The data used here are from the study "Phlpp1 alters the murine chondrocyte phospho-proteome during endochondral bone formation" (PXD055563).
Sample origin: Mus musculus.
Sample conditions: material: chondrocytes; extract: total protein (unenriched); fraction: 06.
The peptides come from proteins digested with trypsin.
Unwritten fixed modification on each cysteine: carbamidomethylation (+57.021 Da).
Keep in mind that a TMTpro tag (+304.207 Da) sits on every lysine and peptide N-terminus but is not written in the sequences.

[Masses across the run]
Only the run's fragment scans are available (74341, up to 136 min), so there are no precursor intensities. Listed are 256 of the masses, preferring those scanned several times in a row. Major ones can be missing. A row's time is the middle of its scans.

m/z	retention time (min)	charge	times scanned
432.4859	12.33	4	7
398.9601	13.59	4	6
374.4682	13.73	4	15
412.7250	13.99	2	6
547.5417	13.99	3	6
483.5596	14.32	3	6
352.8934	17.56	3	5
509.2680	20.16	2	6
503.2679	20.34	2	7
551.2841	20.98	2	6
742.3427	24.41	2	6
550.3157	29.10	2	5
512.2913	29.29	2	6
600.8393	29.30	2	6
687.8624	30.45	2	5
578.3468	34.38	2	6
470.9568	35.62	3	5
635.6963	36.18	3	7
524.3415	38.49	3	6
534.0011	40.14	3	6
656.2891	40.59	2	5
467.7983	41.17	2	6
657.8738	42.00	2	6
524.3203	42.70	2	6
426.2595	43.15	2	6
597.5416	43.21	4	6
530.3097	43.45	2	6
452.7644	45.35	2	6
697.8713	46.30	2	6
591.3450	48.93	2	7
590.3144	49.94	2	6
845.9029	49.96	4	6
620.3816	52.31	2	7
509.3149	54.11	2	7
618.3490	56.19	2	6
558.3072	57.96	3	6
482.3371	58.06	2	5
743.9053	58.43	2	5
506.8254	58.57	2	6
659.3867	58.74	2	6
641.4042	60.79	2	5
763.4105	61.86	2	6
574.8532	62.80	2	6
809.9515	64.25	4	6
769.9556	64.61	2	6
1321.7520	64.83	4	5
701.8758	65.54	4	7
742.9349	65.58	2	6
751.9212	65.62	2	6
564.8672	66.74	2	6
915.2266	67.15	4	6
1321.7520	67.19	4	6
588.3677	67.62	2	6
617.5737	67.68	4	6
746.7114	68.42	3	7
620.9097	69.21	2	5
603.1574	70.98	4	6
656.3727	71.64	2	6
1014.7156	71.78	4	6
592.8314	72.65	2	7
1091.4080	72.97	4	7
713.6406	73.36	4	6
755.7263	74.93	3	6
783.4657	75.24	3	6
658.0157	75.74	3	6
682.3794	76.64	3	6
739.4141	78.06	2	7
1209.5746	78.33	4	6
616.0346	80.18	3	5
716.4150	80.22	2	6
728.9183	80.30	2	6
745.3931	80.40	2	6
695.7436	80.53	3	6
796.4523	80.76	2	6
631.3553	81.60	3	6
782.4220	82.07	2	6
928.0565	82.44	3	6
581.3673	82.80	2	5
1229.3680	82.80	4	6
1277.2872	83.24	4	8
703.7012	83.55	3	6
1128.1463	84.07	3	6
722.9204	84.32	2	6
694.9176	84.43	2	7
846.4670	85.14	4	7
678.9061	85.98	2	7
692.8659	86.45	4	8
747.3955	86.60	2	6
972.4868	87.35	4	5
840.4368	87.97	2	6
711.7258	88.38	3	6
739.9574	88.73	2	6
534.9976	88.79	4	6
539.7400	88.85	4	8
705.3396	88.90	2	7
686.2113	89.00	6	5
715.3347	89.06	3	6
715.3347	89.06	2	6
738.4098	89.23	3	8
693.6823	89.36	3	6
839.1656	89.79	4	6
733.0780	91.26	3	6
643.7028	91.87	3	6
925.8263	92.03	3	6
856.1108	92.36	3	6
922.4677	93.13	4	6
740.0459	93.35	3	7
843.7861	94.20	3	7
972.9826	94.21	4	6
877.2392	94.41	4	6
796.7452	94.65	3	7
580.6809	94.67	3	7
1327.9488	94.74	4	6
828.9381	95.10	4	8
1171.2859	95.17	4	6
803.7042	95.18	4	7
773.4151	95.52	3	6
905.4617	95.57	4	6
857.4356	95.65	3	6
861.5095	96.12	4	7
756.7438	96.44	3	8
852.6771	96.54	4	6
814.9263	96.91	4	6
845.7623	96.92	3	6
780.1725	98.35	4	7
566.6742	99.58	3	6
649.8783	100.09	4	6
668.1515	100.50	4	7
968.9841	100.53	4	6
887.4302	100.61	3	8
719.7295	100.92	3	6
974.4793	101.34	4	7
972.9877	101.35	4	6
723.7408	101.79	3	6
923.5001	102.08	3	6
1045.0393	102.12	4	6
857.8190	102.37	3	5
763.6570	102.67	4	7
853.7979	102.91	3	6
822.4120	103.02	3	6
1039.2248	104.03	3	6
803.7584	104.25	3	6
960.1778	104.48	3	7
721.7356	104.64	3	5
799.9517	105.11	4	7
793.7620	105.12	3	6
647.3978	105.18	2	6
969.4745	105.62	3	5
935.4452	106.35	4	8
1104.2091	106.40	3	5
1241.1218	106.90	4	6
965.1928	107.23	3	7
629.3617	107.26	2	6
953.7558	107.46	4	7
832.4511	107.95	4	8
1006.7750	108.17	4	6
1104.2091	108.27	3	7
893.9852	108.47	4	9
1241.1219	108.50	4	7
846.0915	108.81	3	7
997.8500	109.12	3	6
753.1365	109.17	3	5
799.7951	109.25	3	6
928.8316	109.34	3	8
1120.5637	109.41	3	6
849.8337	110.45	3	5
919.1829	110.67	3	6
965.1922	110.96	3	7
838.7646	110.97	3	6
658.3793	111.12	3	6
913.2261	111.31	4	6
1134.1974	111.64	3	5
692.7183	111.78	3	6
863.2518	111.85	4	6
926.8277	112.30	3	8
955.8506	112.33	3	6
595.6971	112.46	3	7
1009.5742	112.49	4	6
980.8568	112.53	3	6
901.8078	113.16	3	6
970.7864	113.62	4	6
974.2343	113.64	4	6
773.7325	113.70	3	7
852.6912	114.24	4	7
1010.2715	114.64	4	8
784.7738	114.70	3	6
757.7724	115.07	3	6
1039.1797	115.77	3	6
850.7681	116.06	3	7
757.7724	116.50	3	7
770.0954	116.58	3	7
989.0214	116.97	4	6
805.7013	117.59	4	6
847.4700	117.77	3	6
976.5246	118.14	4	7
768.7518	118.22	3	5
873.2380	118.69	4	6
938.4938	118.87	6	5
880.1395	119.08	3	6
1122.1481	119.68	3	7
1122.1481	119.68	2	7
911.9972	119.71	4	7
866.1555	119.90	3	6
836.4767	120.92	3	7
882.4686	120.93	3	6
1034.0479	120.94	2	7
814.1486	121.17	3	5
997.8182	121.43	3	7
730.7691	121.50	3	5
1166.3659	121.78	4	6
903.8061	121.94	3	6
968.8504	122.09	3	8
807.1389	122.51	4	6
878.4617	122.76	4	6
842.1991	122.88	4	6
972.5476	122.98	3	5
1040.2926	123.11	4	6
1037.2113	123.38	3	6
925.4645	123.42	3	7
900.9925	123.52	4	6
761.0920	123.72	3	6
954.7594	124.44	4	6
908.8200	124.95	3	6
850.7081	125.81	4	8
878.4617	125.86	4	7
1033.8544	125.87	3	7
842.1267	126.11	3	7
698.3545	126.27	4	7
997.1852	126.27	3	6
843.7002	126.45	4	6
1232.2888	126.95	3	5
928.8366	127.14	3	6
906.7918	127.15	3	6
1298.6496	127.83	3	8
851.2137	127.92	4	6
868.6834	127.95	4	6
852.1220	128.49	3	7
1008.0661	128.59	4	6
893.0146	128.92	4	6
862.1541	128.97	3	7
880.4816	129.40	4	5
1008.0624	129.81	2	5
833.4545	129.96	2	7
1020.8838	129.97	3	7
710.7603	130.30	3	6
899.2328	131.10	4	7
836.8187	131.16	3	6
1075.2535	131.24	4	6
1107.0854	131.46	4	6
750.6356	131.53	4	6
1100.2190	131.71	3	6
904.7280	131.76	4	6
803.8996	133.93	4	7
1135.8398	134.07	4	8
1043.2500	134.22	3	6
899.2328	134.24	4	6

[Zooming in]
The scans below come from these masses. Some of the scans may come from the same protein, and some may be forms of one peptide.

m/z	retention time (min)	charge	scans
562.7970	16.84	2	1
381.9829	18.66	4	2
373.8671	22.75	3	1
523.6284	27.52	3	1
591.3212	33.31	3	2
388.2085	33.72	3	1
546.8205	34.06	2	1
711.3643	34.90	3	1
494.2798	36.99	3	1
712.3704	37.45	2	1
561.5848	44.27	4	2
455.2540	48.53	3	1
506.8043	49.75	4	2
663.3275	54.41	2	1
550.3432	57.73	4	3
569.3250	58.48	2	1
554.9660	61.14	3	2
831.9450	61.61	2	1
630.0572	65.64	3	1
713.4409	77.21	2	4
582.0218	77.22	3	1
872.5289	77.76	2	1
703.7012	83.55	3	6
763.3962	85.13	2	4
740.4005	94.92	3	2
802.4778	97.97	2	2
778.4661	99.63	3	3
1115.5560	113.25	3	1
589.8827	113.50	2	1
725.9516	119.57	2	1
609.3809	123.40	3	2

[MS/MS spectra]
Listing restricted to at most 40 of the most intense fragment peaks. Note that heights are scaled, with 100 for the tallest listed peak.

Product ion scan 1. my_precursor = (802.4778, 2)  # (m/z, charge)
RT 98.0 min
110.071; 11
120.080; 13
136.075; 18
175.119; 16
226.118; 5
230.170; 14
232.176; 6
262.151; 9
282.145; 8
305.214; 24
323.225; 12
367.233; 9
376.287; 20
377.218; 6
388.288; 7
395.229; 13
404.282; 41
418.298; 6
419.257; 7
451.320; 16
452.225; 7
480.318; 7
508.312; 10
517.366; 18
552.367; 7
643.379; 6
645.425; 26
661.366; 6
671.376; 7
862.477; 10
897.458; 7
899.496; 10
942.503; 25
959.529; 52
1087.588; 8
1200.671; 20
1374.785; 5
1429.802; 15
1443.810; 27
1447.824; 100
Leading candidate: VLQPPSILYGGR (99%)
Protein: Protein argonaute-2 (Ago2, Q8CJG0)
Ions assigned: 136.075 -> imm. Y, 175.119 -> y1, 226.118 -> int QP, 282.145 -> int PPS, 305.214 -> cleaved tag, 376.287 -> a1, 395.229 -> int PPSI, 404.282 -> b1, 452.225 -> y4, 508.312 -> int PPSIL, 517.366 -> b2, 645.425 -> b3, 661.366 -> y6-17, 671.376 -> int PPSILY, 862.477 -> y8, 942.503 -> y9-17, 959.529 -> y9, 1087.588 -> y10, 1200.671 -> y11

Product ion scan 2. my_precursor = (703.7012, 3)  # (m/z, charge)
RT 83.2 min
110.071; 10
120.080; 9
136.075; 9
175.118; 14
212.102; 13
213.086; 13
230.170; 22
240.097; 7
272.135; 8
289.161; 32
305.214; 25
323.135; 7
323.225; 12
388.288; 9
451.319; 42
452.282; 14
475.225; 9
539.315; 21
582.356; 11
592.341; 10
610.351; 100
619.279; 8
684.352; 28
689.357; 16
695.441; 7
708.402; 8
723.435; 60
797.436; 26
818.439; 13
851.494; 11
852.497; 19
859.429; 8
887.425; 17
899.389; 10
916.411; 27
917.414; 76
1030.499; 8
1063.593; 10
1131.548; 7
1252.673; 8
Leading candidate: FSALQQTLPAENTDNR (99%)
Protein: Eukaryotic translation initiation factor 4 gamma 1 (Eif4g1, Q6NZJ6)
Ions assigned: 120.080 -> imm. F, 175.118 -> y1, 272.135 -> y2-17, 289.161 -> y2, 305.214 -> cleaved tag, 452.282 -> b1, 539.315 -> b2, 582.356 -> a3, 592.341 -> b3-18, 610.351 -> b3, 619.279 -> y5, 695.441 -> a4, 723.435 -> b4, 851.494 -> b5, 899.389 -> y8-17, 916.411 -> y8

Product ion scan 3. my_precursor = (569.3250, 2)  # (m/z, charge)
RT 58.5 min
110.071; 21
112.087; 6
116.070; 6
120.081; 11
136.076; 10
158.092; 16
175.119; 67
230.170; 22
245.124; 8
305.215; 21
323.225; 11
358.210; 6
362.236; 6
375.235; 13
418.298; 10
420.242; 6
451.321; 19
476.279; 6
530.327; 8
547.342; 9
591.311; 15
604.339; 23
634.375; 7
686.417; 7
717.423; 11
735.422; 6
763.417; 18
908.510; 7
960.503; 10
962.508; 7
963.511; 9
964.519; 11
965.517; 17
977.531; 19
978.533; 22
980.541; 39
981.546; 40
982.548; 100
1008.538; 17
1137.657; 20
Leading candidate: LESELSR (95%)
Protein: Girdin (Ccdc88a, Q5SNZ0)
Ions assigned: 112.087 -> imm. R-17, 158.092 -> y1-17, 175.119 -> y1, 245.124 -> y2-17, 305.215 -> cleaved tag, 358.210 -> y3-17, 375.235 -> y3, 418.298 -> b1, 547.342 -> b2, 591.311 -> y5, 634.375 -> b3, 735.422 -> a4, 763.417 -> b4

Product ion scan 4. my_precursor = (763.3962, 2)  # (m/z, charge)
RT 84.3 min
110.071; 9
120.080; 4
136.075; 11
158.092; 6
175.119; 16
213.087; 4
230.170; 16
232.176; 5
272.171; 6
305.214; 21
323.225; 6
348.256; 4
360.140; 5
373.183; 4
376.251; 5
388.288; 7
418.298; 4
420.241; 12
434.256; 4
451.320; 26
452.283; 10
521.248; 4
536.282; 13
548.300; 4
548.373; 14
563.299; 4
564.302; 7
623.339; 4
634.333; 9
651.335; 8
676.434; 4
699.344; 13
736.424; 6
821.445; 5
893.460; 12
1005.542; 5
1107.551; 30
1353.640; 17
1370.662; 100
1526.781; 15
Leading candidate: DITEEIMSGAR (90%)
Protein: Eukaryotic translation initiation factor 4 gamma 1 (Eif4g1, Q6NZJ6)
Ions assigned: 158.092 -> y1-17, 175.119 -> y1, 305.214 -> cleaved tag, 373.183 -> y4-17, 420.241 -> b1, 521.248 -> y5, 634.333 -> y6, 1005.542 -> b6

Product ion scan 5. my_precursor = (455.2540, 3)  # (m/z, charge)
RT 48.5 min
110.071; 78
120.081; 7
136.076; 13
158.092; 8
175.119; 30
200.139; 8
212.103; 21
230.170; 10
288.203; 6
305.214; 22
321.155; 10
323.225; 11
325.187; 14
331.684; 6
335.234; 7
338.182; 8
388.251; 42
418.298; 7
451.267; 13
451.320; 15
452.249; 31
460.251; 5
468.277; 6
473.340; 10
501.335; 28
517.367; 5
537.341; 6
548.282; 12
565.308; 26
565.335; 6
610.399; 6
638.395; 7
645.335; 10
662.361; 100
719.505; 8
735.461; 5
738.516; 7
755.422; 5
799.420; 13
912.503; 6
Leading candidate: M(ox)IHPNLYR (99%)
Protein: SEC24 homolog B, COPII coat complex component (Sec24b, Q80ZX0)
Ions assigned: 110.071 -> imm. H, 136.076 -> imm. Y, 158.092 -> y1-17, 175.119 -> y1, 212.103 -> int PN, 305.214 -> cleaved tag, 321.155 -> y2-17, 325.187 -> int PNL, 331.684 -> y5(2+), 338.182 -> y2, 451.267 -> y3, 452.249 -> b1, 501.335 -> b2-64, 537.341 -> a2, 548.282 -> y4-17, 565.308 -> y4, 565.335 -> b2, 638.395 -> b3-64, 645.335 -> y5-17, 662.361 -> y5, 799.420 -> y6, 912.503 -> y7

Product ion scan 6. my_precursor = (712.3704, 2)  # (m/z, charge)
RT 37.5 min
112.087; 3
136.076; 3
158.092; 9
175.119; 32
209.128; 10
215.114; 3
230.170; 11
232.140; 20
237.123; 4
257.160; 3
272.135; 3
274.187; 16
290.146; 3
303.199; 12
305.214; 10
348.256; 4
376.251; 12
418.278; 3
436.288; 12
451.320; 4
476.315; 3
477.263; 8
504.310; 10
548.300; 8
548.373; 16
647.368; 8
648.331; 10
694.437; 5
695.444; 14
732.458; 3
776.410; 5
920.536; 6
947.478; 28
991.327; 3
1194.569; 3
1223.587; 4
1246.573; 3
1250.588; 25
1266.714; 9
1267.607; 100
Leading candidate: GDAVETGSEVR (99%)
Protein: A-kinase anchoring protein 17A (Akap17a, A0AAA9WW07)
Ions assigned: 112.087 -> imm. R-17, 158.092 -> y1-17, 175.119 -> y1, 257.160 -> y2-17, 274.187 -> y2, 305.214 -> cleaved tag, 477.263 -> b2, 548.300 -> b3, 647.368 -> b4, 648.331 -> y6, 776.410 -> b5, 947.478 -> y9

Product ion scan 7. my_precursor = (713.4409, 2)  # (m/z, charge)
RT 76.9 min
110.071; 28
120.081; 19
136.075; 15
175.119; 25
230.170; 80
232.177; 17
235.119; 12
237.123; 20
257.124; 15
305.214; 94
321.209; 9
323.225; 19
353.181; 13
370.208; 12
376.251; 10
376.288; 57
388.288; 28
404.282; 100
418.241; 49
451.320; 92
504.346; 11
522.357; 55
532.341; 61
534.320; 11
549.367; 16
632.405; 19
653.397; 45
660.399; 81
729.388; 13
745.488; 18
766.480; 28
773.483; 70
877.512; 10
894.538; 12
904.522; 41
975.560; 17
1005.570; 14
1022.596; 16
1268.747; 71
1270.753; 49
Leading candidate: VQQLMAK (99%)
Protein: Eukaryotic translation initiation factor 4 gamma 1 (Eif4g1, Q6NZJ6)
Ions assigned: 257.124 -> int QQ, 305.214 -> cleaved tag, 370.208 -> int QQL, 376.288 -> a1, 404.282 -> b1, 451.320 -> y1, 504.346 -> a2, 522.357 -> y2, 532.341 -> b2, 632.405 -> a3, 653.397 -> y3, 660.399 -> b3, 745.488 -> a4, 766.480 -> y4, 773.483 -> b4, 877.512 -> y5-17, 894.538 -> y5, 904.522 -> b5, 975.560 -> b6, 1005.570 -> y6-17, 1022.596 -> y6

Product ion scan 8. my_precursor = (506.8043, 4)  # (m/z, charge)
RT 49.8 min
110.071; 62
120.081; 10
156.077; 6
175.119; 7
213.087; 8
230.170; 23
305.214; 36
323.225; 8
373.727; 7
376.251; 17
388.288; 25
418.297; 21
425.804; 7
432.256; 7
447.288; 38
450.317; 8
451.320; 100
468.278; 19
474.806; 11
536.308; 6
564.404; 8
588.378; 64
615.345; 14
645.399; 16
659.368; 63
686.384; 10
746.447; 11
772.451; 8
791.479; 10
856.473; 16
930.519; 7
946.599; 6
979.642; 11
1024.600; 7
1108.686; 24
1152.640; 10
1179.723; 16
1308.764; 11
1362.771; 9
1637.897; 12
Leading candidate: LKEEAEQHK (99%)
Protein: NF-kappa-B essential modulator (Ikbkg, O88522)
Ions assigned: 110.071 -> imm. H, 305.214 -> cleaved tag, 418.297 -> b1, 425.804 -> b2(2+), 451.320 -> y1, 536.308 -> y8(3+), 588.378 -> y2, 979.642 -> b3, 1108.686 -> b4, 1179.723 -> b5, 1308.764 -> b6

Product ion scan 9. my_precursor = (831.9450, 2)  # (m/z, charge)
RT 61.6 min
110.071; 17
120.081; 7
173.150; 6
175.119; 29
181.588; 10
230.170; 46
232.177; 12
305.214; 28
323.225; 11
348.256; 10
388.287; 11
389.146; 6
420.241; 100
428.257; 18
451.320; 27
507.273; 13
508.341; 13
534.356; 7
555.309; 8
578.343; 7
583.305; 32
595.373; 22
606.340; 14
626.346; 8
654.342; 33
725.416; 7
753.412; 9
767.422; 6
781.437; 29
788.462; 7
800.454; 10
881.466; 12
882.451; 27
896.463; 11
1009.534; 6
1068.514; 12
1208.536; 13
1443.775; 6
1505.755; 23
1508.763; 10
Leading candidate: DYALDGESGK (99%)
Protein: Signal recognition particle subunit SRP68 (Srp68, Q8BMA6)
Ions assigned: 305.214 -> cleaved tag, 420.241 -> b1, 451.320 -> y1, 508.341 -> y2, 555.309 -> a2, 578.343 -> y3-17, 583.305 -> b2, 595.373 -> y3, 626.346 -> a3, 654.342 -> b3, 767.422 -> b4, 781.437 -> y5, 882.451 -> b5, 896.463 -> y6, 1068.514 -> b7

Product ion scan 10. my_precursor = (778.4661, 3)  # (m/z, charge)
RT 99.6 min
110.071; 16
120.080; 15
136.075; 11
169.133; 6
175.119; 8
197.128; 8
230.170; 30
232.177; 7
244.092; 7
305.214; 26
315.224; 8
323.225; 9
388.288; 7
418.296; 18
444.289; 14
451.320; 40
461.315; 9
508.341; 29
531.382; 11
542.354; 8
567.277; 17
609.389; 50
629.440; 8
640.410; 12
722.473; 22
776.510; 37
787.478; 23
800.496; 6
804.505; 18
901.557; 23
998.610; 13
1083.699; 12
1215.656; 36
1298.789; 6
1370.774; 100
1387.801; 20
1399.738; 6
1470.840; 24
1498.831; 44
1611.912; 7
Leading candidate: RPVFPPLSGDQLLTGK (99%)
Protein: RNA-binding protein PNO1 (Pno1, Q9CPS7)
Ions assigned: 120.080 -> imm. F, 169.133 -> int PV-28, 197.128 -> int PV, 244.092 -> int DQ, 305.214 -> cleaved tag, 451.320 -> y1, 461.315 -> b1, 508.341 -> y2, 567.277 -> int PPLSGD, 609.389 -> y3, 629.440 -> a3, 640.410 -> b3-17, 722.473 -> y4, 776.510 -> a4, 787.478 -> b4-17, 804.505 -> b4, 901.557 -> b5, 998.610 -> b6, 1370.774 -> b10, 1470.840 -> a11, 1498.831 -> b11, 1611.912 -> b12

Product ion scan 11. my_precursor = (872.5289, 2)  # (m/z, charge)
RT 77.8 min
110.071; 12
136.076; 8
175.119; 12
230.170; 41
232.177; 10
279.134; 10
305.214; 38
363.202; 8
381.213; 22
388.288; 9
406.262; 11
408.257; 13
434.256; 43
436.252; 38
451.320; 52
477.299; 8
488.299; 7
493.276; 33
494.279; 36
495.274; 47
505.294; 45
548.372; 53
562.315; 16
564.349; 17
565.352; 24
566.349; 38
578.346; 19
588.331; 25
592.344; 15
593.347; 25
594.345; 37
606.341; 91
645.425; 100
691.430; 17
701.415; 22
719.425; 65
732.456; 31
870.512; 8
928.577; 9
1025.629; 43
Leading candidate: EATLPPVSPPK (99%)
Protein: Eukaryotic translation initiation factor 4 gamma 1 (Eif4g1, Q6NZJ6)
Ions assigned: 305.214 -> cleaved tag, 381.213 -> int PPVS, 406.262 -> a1, 434.256 -> b1, 451.320 -> y1, 477.299 -> a2, 505.294 -> b2, 548.372 -> y2, 578.346 -> a3, 588.331 -> b3-18, 606.341 -> b3, 645.425 -> y3, 691.430 -> a4, 701.415 -> b4-18, 719.425 -> b4, 732.456 -> y4, 928.577 -> y6, 1025.629 -> y7

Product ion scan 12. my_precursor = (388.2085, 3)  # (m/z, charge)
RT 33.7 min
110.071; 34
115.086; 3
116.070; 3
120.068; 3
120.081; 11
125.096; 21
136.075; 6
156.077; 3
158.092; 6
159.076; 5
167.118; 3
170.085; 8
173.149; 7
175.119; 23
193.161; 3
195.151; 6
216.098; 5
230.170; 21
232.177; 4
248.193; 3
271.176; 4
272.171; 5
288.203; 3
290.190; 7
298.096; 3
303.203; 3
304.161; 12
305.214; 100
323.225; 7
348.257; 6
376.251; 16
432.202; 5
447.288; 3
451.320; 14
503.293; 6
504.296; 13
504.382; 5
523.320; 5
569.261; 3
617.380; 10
Leading candidate: AFAHCPR (99%)
Protein: Chondroadherin-like protein (Chadl, E9Q7T7)
Ions assigned: 110.071 -> imm. H, 120.081 -> imm. F, 158.092 -> y1-17, 175.119 -> y1, 272.171 -> y2, 305.214 -> cleaved tag, 348.257 -> a1, 376.251 -> b1, 432.202 -> y3, 523.320 -> b2, 569.261 -> y4

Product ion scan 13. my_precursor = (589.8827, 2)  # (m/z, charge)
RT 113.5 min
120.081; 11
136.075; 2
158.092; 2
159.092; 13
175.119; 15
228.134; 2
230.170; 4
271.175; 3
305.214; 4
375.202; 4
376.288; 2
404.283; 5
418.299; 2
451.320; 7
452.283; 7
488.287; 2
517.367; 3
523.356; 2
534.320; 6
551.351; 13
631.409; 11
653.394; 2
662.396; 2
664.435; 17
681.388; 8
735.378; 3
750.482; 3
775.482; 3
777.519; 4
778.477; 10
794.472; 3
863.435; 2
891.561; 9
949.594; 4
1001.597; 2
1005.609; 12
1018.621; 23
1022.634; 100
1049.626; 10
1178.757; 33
Leading candidate: VLNFLIR (50%) or VLNFLLR (50%)
These differ only by I and L, which have the same mass.
Protein: U3 small nucleolar RNA-associated protein 15 homolog (Utp15, Q8C7V3) (or a close relative)
Ions assigned for the leading candidate: 120.081 -> imm. F, 158.092 -> y1-17, 175.119 -> y1, 271.175 -> y2-17, 305.214 -> cleaved tag, 375.202 -> int LNF, 376.288 -> a1, 404.283 -> b1, 488.287 -> int LNFL, 517.367 -> b2, 631.409 -> b3, 662.396 -> y5, 750.482 -> a4, 775.482 -> y6, 778.477 -> b4, 891.561 -> b5, 1178.757 -> precursor
Probable second peptide in the scan: TGAFLLQGFIQDR (3+), giving 534.320 -> b3, 681.388 -> b4, 735.378 -> y6, 794.472 -> b5, 863.435 -> y7

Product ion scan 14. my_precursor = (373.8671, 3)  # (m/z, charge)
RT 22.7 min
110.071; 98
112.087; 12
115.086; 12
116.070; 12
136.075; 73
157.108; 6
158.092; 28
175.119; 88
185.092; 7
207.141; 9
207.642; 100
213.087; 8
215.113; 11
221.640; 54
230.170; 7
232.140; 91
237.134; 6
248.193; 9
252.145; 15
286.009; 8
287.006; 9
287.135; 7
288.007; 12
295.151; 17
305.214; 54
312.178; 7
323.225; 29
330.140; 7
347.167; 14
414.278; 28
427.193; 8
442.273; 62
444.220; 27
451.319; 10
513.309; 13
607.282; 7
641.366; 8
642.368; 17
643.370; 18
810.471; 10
Leading candidate: HAYPDGR (99%)
Protein: E3 ubiquitin-protein ligase makorin-1 (Mkrn1, Q9QXP6) (or a close relative)
Ions assigned: 110.071 -> imm. H, 112.087 -> imm. R-17, 136.075 -> imm. Y, 157.108 -> y1-18, 158.092 -> y1-17, 175.119 -> y1, 185.092 -> int PD-28, 213.087 -> int PD, 215.113 -> y2-17, 221.640 -> b1(2+), 232.140 -> y2, 305.214 -> cleaved tag, 330.140 -> y3-17, 347.167 -> y3, 414.278 -> a1, 427.193 -> y4-17, 442.273 -> b1, 444.220 -> y4, 513.309 -> b2, 607.282 -> y5

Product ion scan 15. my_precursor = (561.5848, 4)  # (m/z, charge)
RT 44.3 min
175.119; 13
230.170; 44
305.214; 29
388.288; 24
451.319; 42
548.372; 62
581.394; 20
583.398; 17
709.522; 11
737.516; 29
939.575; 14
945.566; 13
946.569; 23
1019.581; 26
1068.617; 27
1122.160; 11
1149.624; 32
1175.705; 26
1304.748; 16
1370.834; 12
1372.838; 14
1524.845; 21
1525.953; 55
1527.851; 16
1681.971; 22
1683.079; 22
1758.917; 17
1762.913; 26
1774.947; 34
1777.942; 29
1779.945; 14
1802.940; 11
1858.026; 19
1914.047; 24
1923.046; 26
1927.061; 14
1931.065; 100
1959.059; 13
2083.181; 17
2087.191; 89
Leading candidate: SKDEPQRETLK (90%)
Protein: CD9 antigen (Cd9, P40240)
Ions assigned: 305.214 -> cleaved tag, 451.319 -> y1, 939.575 -> b3, 1068.617 -> b4, 1122.160 -> precursor(2+), 1175.705 -> y7, 1304.748 -> y8

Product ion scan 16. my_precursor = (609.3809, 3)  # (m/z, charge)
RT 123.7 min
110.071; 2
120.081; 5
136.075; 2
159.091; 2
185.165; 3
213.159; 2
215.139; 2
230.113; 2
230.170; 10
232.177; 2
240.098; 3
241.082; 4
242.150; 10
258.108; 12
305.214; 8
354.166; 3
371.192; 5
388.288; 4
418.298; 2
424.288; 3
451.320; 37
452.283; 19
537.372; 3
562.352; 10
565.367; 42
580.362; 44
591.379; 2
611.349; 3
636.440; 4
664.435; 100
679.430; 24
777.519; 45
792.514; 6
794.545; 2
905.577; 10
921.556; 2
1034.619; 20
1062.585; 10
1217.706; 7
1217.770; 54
Leading candidate: FIVLQELVEK (99%)
Protein: U3 small nucleolar RNA-associated protein 15 homolog (Utp15, Q8C7V3)
Ions assigned: 120.081 -> imm. F, 185.165 -> int IV-28, 213.159 -> int IV, 230.113 -> int QE-28, 240.098 -> int QE-18, 242.150 -> int LQ, 258.108 -> int QE, 305.214 -> cleaved tag, 371.192 -> int LQE, 424.288 -> a1, 451.320 -> y1, 452.283 -> b1, 537.372 -> a2, 562.352 -> y2-18, 565.367 -> b2, 580.362 -> y2, 636.440 -> a3, 664.435 -> b3, 679.430 -> y3, 777.519 -> b4, 792.514 -> y4, 905.577 -> b5, 921.556 -> y5, 1034.619 -> b6

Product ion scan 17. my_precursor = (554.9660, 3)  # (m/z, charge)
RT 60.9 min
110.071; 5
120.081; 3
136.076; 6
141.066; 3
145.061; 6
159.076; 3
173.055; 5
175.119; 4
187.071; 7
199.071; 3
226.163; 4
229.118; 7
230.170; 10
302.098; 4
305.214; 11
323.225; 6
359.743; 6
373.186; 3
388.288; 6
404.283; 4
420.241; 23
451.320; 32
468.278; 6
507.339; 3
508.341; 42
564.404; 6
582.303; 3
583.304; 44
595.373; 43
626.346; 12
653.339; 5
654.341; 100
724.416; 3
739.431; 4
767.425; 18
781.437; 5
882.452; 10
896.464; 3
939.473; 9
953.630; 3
The same neutral mass as scan 9, at another charge. Recurring here: that scan's b3, b4, b5, y1, y2, y3, y5 and y6.
Leading candidate: DYALDGESGK (99%)
Protein: Signal recognition particle subunit SRP68 (Srp68, Q8BMA6)
Ions assigned: 136.076 -> imm. Y, 145.061 -> int SG, 159.076 -> int GE-28, 173.055 -> int DG, 187.071 -> int GE, 226.163 -> y1(2+), 229.118 -> int LD, 302.098 -> int DGE, 305.214 -> cleaved tag, 420.241 -> b1, 451.320 -> y1, 508.341 -> y2, 583.304 -> b2, 595.373 -> y3, 626.346 -> a3, 654.341 -> b3, 724.416 -> y4, 739.431 -> a4, 767.425 -> b4, 781.437 -> y5, 882.452 -> b5, 896.464 -> y6, 939.473 -> b6

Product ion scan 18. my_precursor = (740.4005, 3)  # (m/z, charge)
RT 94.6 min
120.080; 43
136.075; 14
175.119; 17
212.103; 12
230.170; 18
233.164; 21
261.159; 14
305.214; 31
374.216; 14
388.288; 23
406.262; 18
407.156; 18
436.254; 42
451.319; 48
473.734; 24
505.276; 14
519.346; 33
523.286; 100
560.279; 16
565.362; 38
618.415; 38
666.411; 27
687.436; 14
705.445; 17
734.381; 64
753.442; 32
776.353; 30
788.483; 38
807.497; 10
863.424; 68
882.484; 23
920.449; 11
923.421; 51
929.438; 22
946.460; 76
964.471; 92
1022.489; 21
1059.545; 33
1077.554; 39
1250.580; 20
Leading candidate: MSPNETLFLESTNK (99%)
Protein: Ras-related GTP-binding protein C (Rragc, Q99K70)
Ions assigned: 120.080 -> imm. F, 212.103 -> int PN, 233.164 -> int LF-28, 261.159 -> int LF, 305.214 -> cleaved tag, 436.254 -> b1, 451.319 -> y1, 505.276 -> b2-18, 523.286 -> b2, 565.362 -> y2, 666.411 -> y3, 734.381 -> b4, 753.442 -> y4, 863.424 -> b5, 882.484 -> y5, 946.460 -> b6-18, 964.471 -> b6, 1059.545 -> b7-18, 1077.554 -> b7

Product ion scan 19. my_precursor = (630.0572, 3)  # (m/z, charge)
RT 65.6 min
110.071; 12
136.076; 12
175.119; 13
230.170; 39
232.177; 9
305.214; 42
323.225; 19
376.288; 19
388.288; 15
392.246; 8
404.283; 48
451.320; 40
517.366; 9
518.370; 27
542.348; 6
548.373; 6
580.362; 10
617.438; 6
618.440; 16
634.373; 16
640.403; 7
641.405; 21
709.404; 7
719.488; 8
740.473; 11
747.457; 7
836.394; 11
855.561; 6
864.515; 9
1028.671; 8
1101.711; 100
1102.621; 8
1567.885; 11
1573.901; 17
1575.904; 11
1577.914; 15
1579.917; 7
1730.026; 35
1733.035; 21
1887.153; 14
Leading candidate: SLEIKEEK (90%)
Protein: Girdin (Ccdc88a, Q5SNZ0)
Ions assigned: 305.214 -> cleaved tag, 392.246 -> b1, 451.320 -> y1, 580.362 -> y2, 634.373 -> b3, 709.404 -> y3, 747.457 -> b4

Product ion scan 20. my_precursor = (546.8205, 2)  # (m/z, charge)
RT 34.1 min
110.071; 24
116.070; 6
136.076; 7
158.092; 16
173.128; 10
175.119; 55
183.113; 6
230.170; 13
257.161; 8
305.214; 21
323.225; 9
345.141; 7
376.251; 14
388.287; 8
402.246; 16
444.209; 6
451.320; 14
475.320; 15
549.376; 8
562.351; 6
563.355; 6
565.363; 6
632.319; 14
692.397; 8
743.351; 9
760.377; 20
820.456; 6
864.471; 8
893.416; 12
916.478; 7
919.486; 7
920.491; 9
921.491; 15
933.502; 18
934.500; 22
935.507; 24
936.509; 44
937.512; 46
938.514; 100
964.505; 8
Leading candidate: AVSEQVR (95%)
Protein: NF-kappa-B essential modulator (Ikbkg, O88522)
Ions assigned: 158.092 -> y1-17, 175.119 -> y1, 257.161 -> y2-17, 305.214 -> cleaved tag, 376.251 -> b1, 402.246 -> y3, 475.320 -> b2, 562.351 -> b3

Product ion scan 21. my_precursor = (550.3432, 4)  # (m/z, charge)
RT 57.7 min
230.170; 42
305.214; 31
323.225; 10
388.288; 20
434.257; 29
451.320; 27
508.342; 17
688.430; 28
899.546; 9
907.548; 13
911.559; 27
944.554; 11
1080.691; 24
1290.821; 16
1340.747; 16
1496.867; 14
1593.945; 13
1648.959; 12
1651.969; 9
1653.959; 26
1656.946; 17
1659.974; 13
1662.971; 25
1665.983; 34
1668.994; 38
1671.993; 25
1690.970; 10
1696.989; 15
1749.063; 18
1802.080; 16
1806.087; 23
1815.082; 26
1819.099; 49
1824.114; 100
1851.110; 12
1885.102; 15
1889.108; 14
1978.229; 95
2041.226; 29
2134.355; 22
Leading candidate: EITKPLRPM(ox)GK (90%)
Protein: Eukaryotic translation initiation factor 4 gamma 1 (Eif4g1, Q6NZJ6)
Ions assigned: 305.214 -> cleaved tag, 434.257 -> b1, 451.320 -> y1, 508.342 -> y2, 688.430 -> y4-64, 1080.691 -> b4, 1290.821 -> b6

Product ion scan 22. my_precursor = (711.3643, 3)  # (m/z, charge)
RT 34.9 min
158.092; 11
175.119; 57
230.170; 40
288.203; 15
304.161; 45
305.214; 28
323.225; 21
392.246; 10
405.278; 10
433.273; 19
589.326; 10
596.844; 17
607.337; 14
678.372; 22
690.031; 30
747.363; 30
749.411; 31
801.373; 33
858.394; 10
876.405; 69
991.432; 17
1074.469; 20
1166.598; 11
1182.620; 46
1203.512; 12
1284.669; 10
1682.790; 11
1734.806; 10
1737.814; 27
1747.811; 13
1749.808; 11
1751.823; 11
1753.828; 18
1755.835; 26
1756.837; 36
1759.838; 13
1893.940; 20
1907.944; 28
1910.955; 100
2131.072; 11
Leading candidate: QKEM(ox)DEAATAEER (99%)
Protein: Eukaryotic translation initiation factor 4 gamma 1 (Eif4g1, Q6NZJ6)
Ions assigned: 158.092 -> y1-17, 175.119 -> y1, 304.161 -> y2, 305.214 -> cleaved tag, 405.278 -> a1, 433.273 -> b1, 690.031 -> precursor-64(3+), 747.363 -> y7, 858.394 -> y8-18, 876.405 -> y8, 991.432 -> y9, 1074.469 -> y10-64, 1203.512 -> y11-64, 1682.790 -> y12-17

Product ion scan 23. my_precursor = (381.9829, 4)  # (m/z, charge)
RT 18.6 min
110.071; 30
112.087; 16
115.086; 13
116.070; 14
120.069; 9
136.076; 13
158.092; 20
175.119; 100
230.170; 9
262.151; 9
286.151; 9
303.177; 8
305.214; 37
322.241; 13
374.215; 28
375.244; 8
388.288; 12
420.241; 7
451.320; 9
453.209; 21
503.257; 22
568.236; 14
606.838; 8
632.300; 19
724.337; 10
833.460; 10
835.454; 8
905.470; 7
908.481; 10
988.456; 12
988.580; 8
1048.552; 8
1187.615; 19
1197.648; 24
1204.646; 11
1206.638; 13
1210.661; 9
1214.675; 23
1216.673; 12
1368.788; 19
Leading candidate: RKEEAQR (99%)
Protein: UBX domain-containing protein 4 (Ubxn4, Q8VCH8)
Ions assigned: 112.087 -> imm. R-17, 158.092 -> y1-17, 175.119 -> y1, 286.151 -> y2-17, 303.177 -> y2, 305.214 -> cleaved tag, 374.215 -> y3, 503.257 -> y4, 632.300 -> y5

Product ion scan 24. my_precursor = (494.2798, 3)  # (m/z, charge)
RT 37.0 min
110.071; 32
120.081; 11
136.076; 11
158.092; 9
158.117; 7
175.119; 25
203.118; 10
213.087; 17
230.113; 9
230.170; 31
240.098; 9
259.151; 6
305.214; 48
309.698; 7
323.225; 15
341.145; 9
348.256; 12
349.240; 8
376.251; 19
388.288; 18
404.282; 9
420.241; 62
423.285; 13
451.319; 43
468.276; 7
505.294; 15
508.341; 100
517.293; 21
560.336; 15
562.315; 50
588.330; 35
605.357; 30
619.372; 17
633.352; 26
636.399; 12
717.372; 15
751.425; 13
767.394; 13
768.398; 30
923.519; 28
Leading candidate: DPAEQQGK (99%)
Protein: Eukaryotic translation initiation factor 4 gamma 1 (Eif4g1, Q6NZJ6)
Ions assigned: 305.214 -> cleaved tag, 420.241 -> b1, 451.319 -> y1, 508.341 -> y2, 517.293 -> b2, 560.336 -> a3, 588.330 -> b3, 619.372 -> y3-17, 636.399 -> y3, 717.372 -> b4

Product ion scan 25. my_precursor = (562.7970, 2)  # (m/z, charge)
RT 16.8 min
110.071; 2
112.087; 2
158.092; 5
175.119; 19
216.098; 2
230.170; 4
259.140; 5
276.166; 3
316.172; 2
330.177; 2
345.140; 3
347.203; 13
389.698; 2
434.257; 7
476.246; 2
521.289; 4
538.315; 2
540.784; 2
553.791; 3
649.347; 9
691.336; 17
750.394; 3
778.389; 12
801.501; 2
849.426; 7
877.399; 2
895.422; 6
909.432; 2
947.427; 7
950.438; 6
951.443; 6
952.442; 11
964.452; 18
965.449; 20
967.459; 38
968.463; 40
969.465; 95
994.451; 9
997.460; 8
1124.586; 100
Leading candidate: ESQEATR (99%)
Protein: Girdin (Ccdc88a, Q5SNZ0)
Ions assigned: 112.087 -> imm. R-17, 158.092 -> y1-17, 175.119 -> y1, 259.140 -> y2-17, 276.166 -> y2, 330.177 -> y3-17, 345.140 -> int SQE, 347.203 -> y3, 434.257 -> b1, 476.246 -> y4, 521.289 -> b2, 553.791 -> precursor-18(2+), 649.347 -> b3, 691.336 -> y6, 750.394 -> a4, 778.389 -> b4, 849.426 -> b5, 1124.586 -> precursor

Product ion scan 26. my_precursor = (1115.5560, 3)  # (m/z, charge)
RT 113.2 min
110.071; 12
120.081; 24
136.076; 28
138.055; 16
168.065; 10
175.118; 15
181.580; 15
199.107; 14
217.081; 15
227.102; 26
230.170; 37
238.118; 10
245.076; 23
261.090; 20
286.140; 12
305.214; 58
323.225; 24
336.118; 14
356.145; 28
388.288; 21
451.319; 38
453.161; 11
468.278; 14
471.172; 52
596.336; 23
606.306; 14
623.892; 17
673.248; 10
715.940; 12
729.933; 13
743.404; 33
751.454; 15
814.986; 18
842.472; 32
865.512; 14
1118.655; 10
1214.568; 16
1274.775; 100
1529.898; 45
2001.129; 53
Leading candidate: YGAFVKPSAVTVGDFPEEDYGLDEM (90%)
Protein: Tubulin-folding cofactor B (Tbcb, Q9D1E6)
Ions assigned: 120.081 -> imm. F, 136.076 -> imm. Y, 199.107 -> int PE-28, 217.081 -> int ED-28, 227.102 -> int PE, 245.076 -> int ED, 261.090 -> y2-18, 286.140 -> int GLD, 305.214 -> cleaved tag, 336.118 -> int DYG, 356.145 -> int PEE, 468.278 -> b1, 471.172 -> int PEED, 596.336 -> b3, 729.933 -> b8(2+), 743.404 -> b4, 814.986 -> b10(2+), 842.472 -> b5, 865.512 -> b11(2+), 1274.775 -> b6, 1529.898 -> b9, 2001.129 -> b14

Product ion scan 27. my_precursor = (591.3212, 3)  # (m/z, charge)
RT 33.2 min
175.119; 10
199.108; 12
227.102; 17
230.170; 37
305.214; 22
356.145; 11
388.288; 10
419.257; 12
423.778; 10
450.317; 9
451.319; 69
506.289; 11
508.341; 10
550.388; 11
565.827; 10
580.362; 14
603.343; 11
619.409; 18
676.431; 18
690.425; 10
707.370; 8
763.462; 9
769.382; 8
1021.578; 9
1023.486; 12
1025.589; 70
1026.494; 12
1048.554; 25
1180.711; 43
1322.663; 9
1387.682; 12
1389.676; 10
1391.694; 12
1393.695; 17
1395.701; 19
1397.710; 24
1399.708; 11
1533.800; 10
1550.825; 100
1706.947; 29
Leading candidate: M(ox)DTEEARPAK (90%)
Protein: RNA-binding protein PNO1 (Pno1, Q9CPS7)
Ions assigned: 305.214 -> cleaved tag, 423.778 -> y5(2+), 451.319 -> y1, 603.343 -> y8(2+), 619.409 -> y3

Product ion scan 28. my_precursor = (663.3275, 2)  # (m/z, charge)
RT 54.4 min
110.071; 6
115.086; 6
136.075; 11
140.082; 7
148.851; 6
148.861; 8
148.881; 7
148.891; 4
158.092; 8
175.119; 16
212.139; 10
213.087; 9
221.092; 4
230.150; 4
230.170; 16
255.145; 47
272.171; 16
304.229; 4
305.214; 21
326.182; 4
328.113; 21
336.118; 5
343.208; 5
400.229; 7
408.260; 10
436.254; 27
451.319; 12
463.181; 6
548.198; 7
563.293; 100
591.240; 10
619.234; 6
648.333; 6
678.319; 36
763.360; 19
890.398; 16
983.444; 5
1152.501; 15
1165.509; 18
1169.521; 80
Leading candidate: MPDDYGAPR (99%)
Protein: rRNA-processing protein FCF1 homolog (Fcf1, Q9CTH6)
Ions assigned: 136.075 -> imm. Y, 158.092 -> y1-17, 175.119 -> y1, 213.087 -> int PD, 221.092 -> int YG, 255.145 -> y2-17, 272.171 -> y2, 305.214 -> cleaved tag, 326.182 -> y3-17, 328.113 -> int PDD, 336.118 -> int DYG, 343.208 -> y3, 400.229 -> y4, 408.260 -> a1, 436.254 -> b1, 548.198 -> int PDDYG, 563.293 -> y5, 619.234 -> int PDDYGA, 648.333 -> b3, 678.319 -> y6, 763.360 -> b4, 890.398 -> y8, 983.444 -> b6

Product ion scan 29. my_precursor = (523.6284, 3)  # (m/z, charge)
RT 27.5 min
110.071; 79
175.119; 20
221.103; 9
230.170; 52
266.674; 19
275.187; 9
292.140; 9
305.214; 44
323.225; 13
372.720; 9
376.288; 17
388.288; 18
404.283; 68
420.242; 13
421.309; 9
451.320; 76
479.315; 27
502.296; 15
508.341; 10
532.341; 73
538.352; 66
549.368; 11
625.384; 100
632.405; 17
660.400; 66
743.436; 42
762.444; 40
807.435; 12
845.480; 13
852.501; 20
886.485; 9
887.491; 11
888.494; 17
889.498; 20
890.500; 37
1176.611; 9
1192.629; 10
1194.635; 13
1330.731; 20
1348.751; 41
Leading candidate: VQQM(ox)HSSK (99%)
Protein: UBX domain-containing protein 4 (Ubxn4, Q8VCH8)
Ions assigned: 110.071 -> imm. H, 305.214 -> cleaved tag, 372.720 -> y4-18(2+), 376.288 -> a1, 404.283 -> b1, 451.320 -> y1, 502.296 -> precursor-64(3+), 532.341 -> b2, 538.352 -> y2, 625.384 -> y3, 632.405 -> a3, 660.400 -> b3, 743.436 -> b4-64, 762.444 -> y4, 807.435 -> b4, 845.480 -> y5-64

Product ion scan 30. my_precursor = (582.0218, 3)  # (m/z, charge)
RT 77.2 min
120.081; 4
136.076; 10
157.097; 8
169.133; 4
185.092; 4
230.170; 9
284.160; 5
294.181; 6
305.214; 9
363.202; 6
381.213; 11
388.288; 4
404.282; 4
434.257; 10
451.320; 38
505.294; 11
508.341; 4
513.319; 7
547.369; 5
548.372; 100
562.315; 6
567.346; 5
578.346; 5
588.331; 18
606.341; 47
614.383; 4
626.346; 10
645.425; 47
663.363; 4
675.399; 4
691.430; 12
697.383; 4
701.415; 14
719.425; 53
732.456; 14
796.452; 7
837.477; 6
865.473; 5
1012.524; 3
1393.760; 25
The same neutral mass as scan 11, in a different charge state. The peaks in common include scan 11's b1, b2, b3, b4, y1, y2, y3 and y4.
Leading candidate: EATLPPVSPPK (99%)
Protein: Eukaryotic translation initiation factor 4 gamma 1 (Eif4g1, Q6NZJ6)
Ions assigned: 157.097 -> int SP-28, 185.092 -> int SP, 284.160 -> int PVS, 294.181 -> int PPV, 305.214 -> cleaved tag, 381.213 -> int PPVS, 434.257 -> b1, 451.320 -> y1, 505.294 -> b2, 513.319 -> y7(2+), 548.372 -> y2, 578.346 -> a3, 588.331 -> b3-18, 606.341 -> b3, 645.425 -> y3, 691.430 -> a4, 701.415 -> b4-18, 719.425 -> b4, 732.456 -> y4
Probable second peptide in the scan: ASYAVSEAIPK (3+), giving 626.346 -> b3, 697.383 -> b4, 796.452 -> b5, 1012.524 -> b7

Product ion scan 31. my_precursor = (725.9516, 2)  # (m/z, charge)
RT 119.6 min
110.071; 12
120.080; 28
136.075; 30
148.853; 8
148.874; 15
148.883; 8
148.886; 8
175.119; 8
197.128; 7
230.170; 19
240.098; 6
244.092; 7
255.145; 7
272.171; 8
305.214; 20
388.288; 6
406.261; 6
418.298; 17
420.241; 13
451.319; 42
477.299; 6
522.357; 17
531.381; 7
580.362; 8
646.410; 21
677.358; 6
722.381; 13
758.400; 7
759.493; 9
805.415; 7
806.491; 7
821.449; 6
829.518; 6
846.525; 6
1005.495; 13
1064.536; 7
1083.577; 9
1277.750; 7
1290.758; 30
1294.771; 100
Leading candidate: TSVITLLFPR (90%)
Protein: Sodium-coupled neutral amino acid transporter 4 (Slc38a4, Q8R1S9)
Ions assigned: 120.080 -> imm. F, 175.119 -> y1, 255.145 -> y2-17, 272.171 -> y2, 305.214 -> cleaved tag, 406.261 -> b1, 806.491 -> b5

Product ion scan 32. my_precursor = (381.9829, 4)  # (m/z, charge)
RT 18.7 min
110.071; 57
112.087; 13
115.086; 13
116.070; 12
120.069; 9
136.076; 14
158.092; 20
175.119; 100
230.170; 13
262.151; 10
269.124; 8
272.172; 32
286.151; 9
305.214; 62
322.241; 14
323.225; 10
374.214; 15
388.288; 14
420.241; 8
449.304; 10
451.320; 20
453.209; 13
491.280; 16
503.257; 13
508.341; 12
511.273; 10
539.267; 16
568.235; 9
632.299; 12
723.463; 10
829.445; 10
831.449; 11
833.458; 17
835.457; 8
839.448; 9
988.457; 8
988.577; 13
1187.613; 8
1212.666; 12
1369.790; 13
Same precursor as scan 23 and at about the same time. The peaks in common include scan 23's y1, y3, y4 and y5.
Leading candidate: RKEEAQR (99%)
Protein: UBX domain-containing protein 4 (Ubxn4, Q8VCH8)
Ions assigned: 112.087 -> imm. R-17, 158.092 -> y1-17, 175.119 -> y1, 286.151 -> y2-17, 305.214 -> cleaved tag, 374.214 -> y3, 503.257 -> y4, 632.299 -> y5

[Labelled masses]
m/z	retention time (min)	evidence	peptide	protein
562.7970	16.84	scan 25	ESQEATR	Ccdc88a
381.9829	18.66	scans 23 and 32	RKEEAQR	Ubxn4
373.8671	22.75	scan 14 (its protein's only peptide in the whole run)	HAYPDGR	Mkrn1 (or a close relative) (rests on one peptide)
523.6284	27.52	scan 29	VQQM(ox)HSSK	Ubxn4
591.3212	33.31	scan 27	M(ox)DTEEARPAK	Pno1
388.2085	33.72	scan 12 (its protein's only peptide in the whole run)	AFAHCPR	Chadl (rests on one peptide)
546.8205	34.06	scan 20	AVSEQVR	Ikbkg
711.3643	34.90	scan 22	QKEM(ox)DEAATAEER	Eif4g1
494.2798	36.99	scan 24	DPAEQQGK	Eif4g1
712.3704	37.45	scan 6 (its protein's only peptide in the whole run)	GDAVETGSEVR	Akap17a (rests on one peptide)
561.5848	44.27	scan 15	SKDEPQRETLK	Cd9
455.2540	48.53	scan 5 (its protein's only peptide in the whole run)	M(ox)IHPNLYR	Sec24b (rests on one peptide)
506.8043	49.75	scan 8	LKEEAEQHK	Ikbkg
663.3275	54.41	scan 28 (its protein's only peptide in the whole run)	MPDDYGAPR	Fcf1 (rests on one peptide)
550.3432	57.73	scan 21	EITKPLRPM(ox)GK	Eif4g1
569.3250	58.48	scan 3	LESELSR	Ccdc88a
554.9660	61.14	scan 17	DYALDGESGK	Srp68
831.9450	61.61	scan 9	DYALDGESGK	Srp68
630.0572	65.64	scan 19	SLEIKEEK	Ccdc88a
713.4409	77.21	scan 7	VQQLMAK	Eif4g1
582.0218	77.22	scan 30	EATLPPVSPPK	Eif4g1
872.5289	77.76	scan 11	EATLPPVSPPK	Eif4g1
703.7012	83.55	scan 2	FSALQQTLPAENTDNR	Eif4g1
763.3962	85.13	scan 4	DITEEIMSGAR	Eif4g1
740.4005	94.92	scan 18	MSPNETLFLESTNK	Rragc
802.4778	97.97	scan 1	VLQPPSILYGGR	Ago2
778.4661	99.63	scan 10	RPVFPPLSGDQLLTGK	Pno1
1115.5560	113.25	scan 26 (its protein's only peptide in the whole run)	YGAFVKPSAVTVGDFPEEDYGLDEM	Tbcb (rests on one peptide)
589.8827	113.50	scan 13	VLNFLIR (I or L uncertain)	Utp15 (or a close relative)
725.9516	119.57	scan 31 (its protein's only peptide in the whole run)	TSVITLLFPR	Slc38a4 (rests on one peptide)
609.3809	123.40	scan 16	FIVLQELVEK	Utp15

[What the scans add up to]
- Scans 2, 4, 7, 11, 21, 22, 24 and 30: 7 peptides of Eukaryotic translation initiation factor 4 gamma 1 (Eif4g1, Q6NZJ6). These scans cover residues 198-208, 869-881, 1024-1030, 1125-1140, 1224-1234, 1361-1371 and 1568-1575 of its 1600 residues.
- Scans 3, 19 and 25: 3 peptides of Girdin (Ccdc88a, Q5SNZ0). These scans cover residues 325-331, 968-975 and 1033-1039 of its 1873 residues.
- Scans 8 and 20: 2 peptides of NF-kappa-B essential modulator (Ikbkg, O88522). These scans cover residues 176-182 and 277-285 of its 412 residues.
- Scans 10 and 27: 2 peptides of RNA-binding protein PNO1 (Pno1, Q9CPS7). These scans cover residues 43-68 of its 248 residues.
- Scans 13 and 16: 2 peptides of U3 small nucleolar RNA-associated protein 15 homolog (Utp15, Q8C7V3). These scans cover residues 421-427 and 463-472 of its 528 residues. 1 of the peptides could also come from a close relative.
- Scans 23, 29 and 32: 2 peptides of UBX domain-containing protein 4 (Ubxn4, Q8VCH8). These scans cover residues 109-116 and 213-219 of its 506 residues.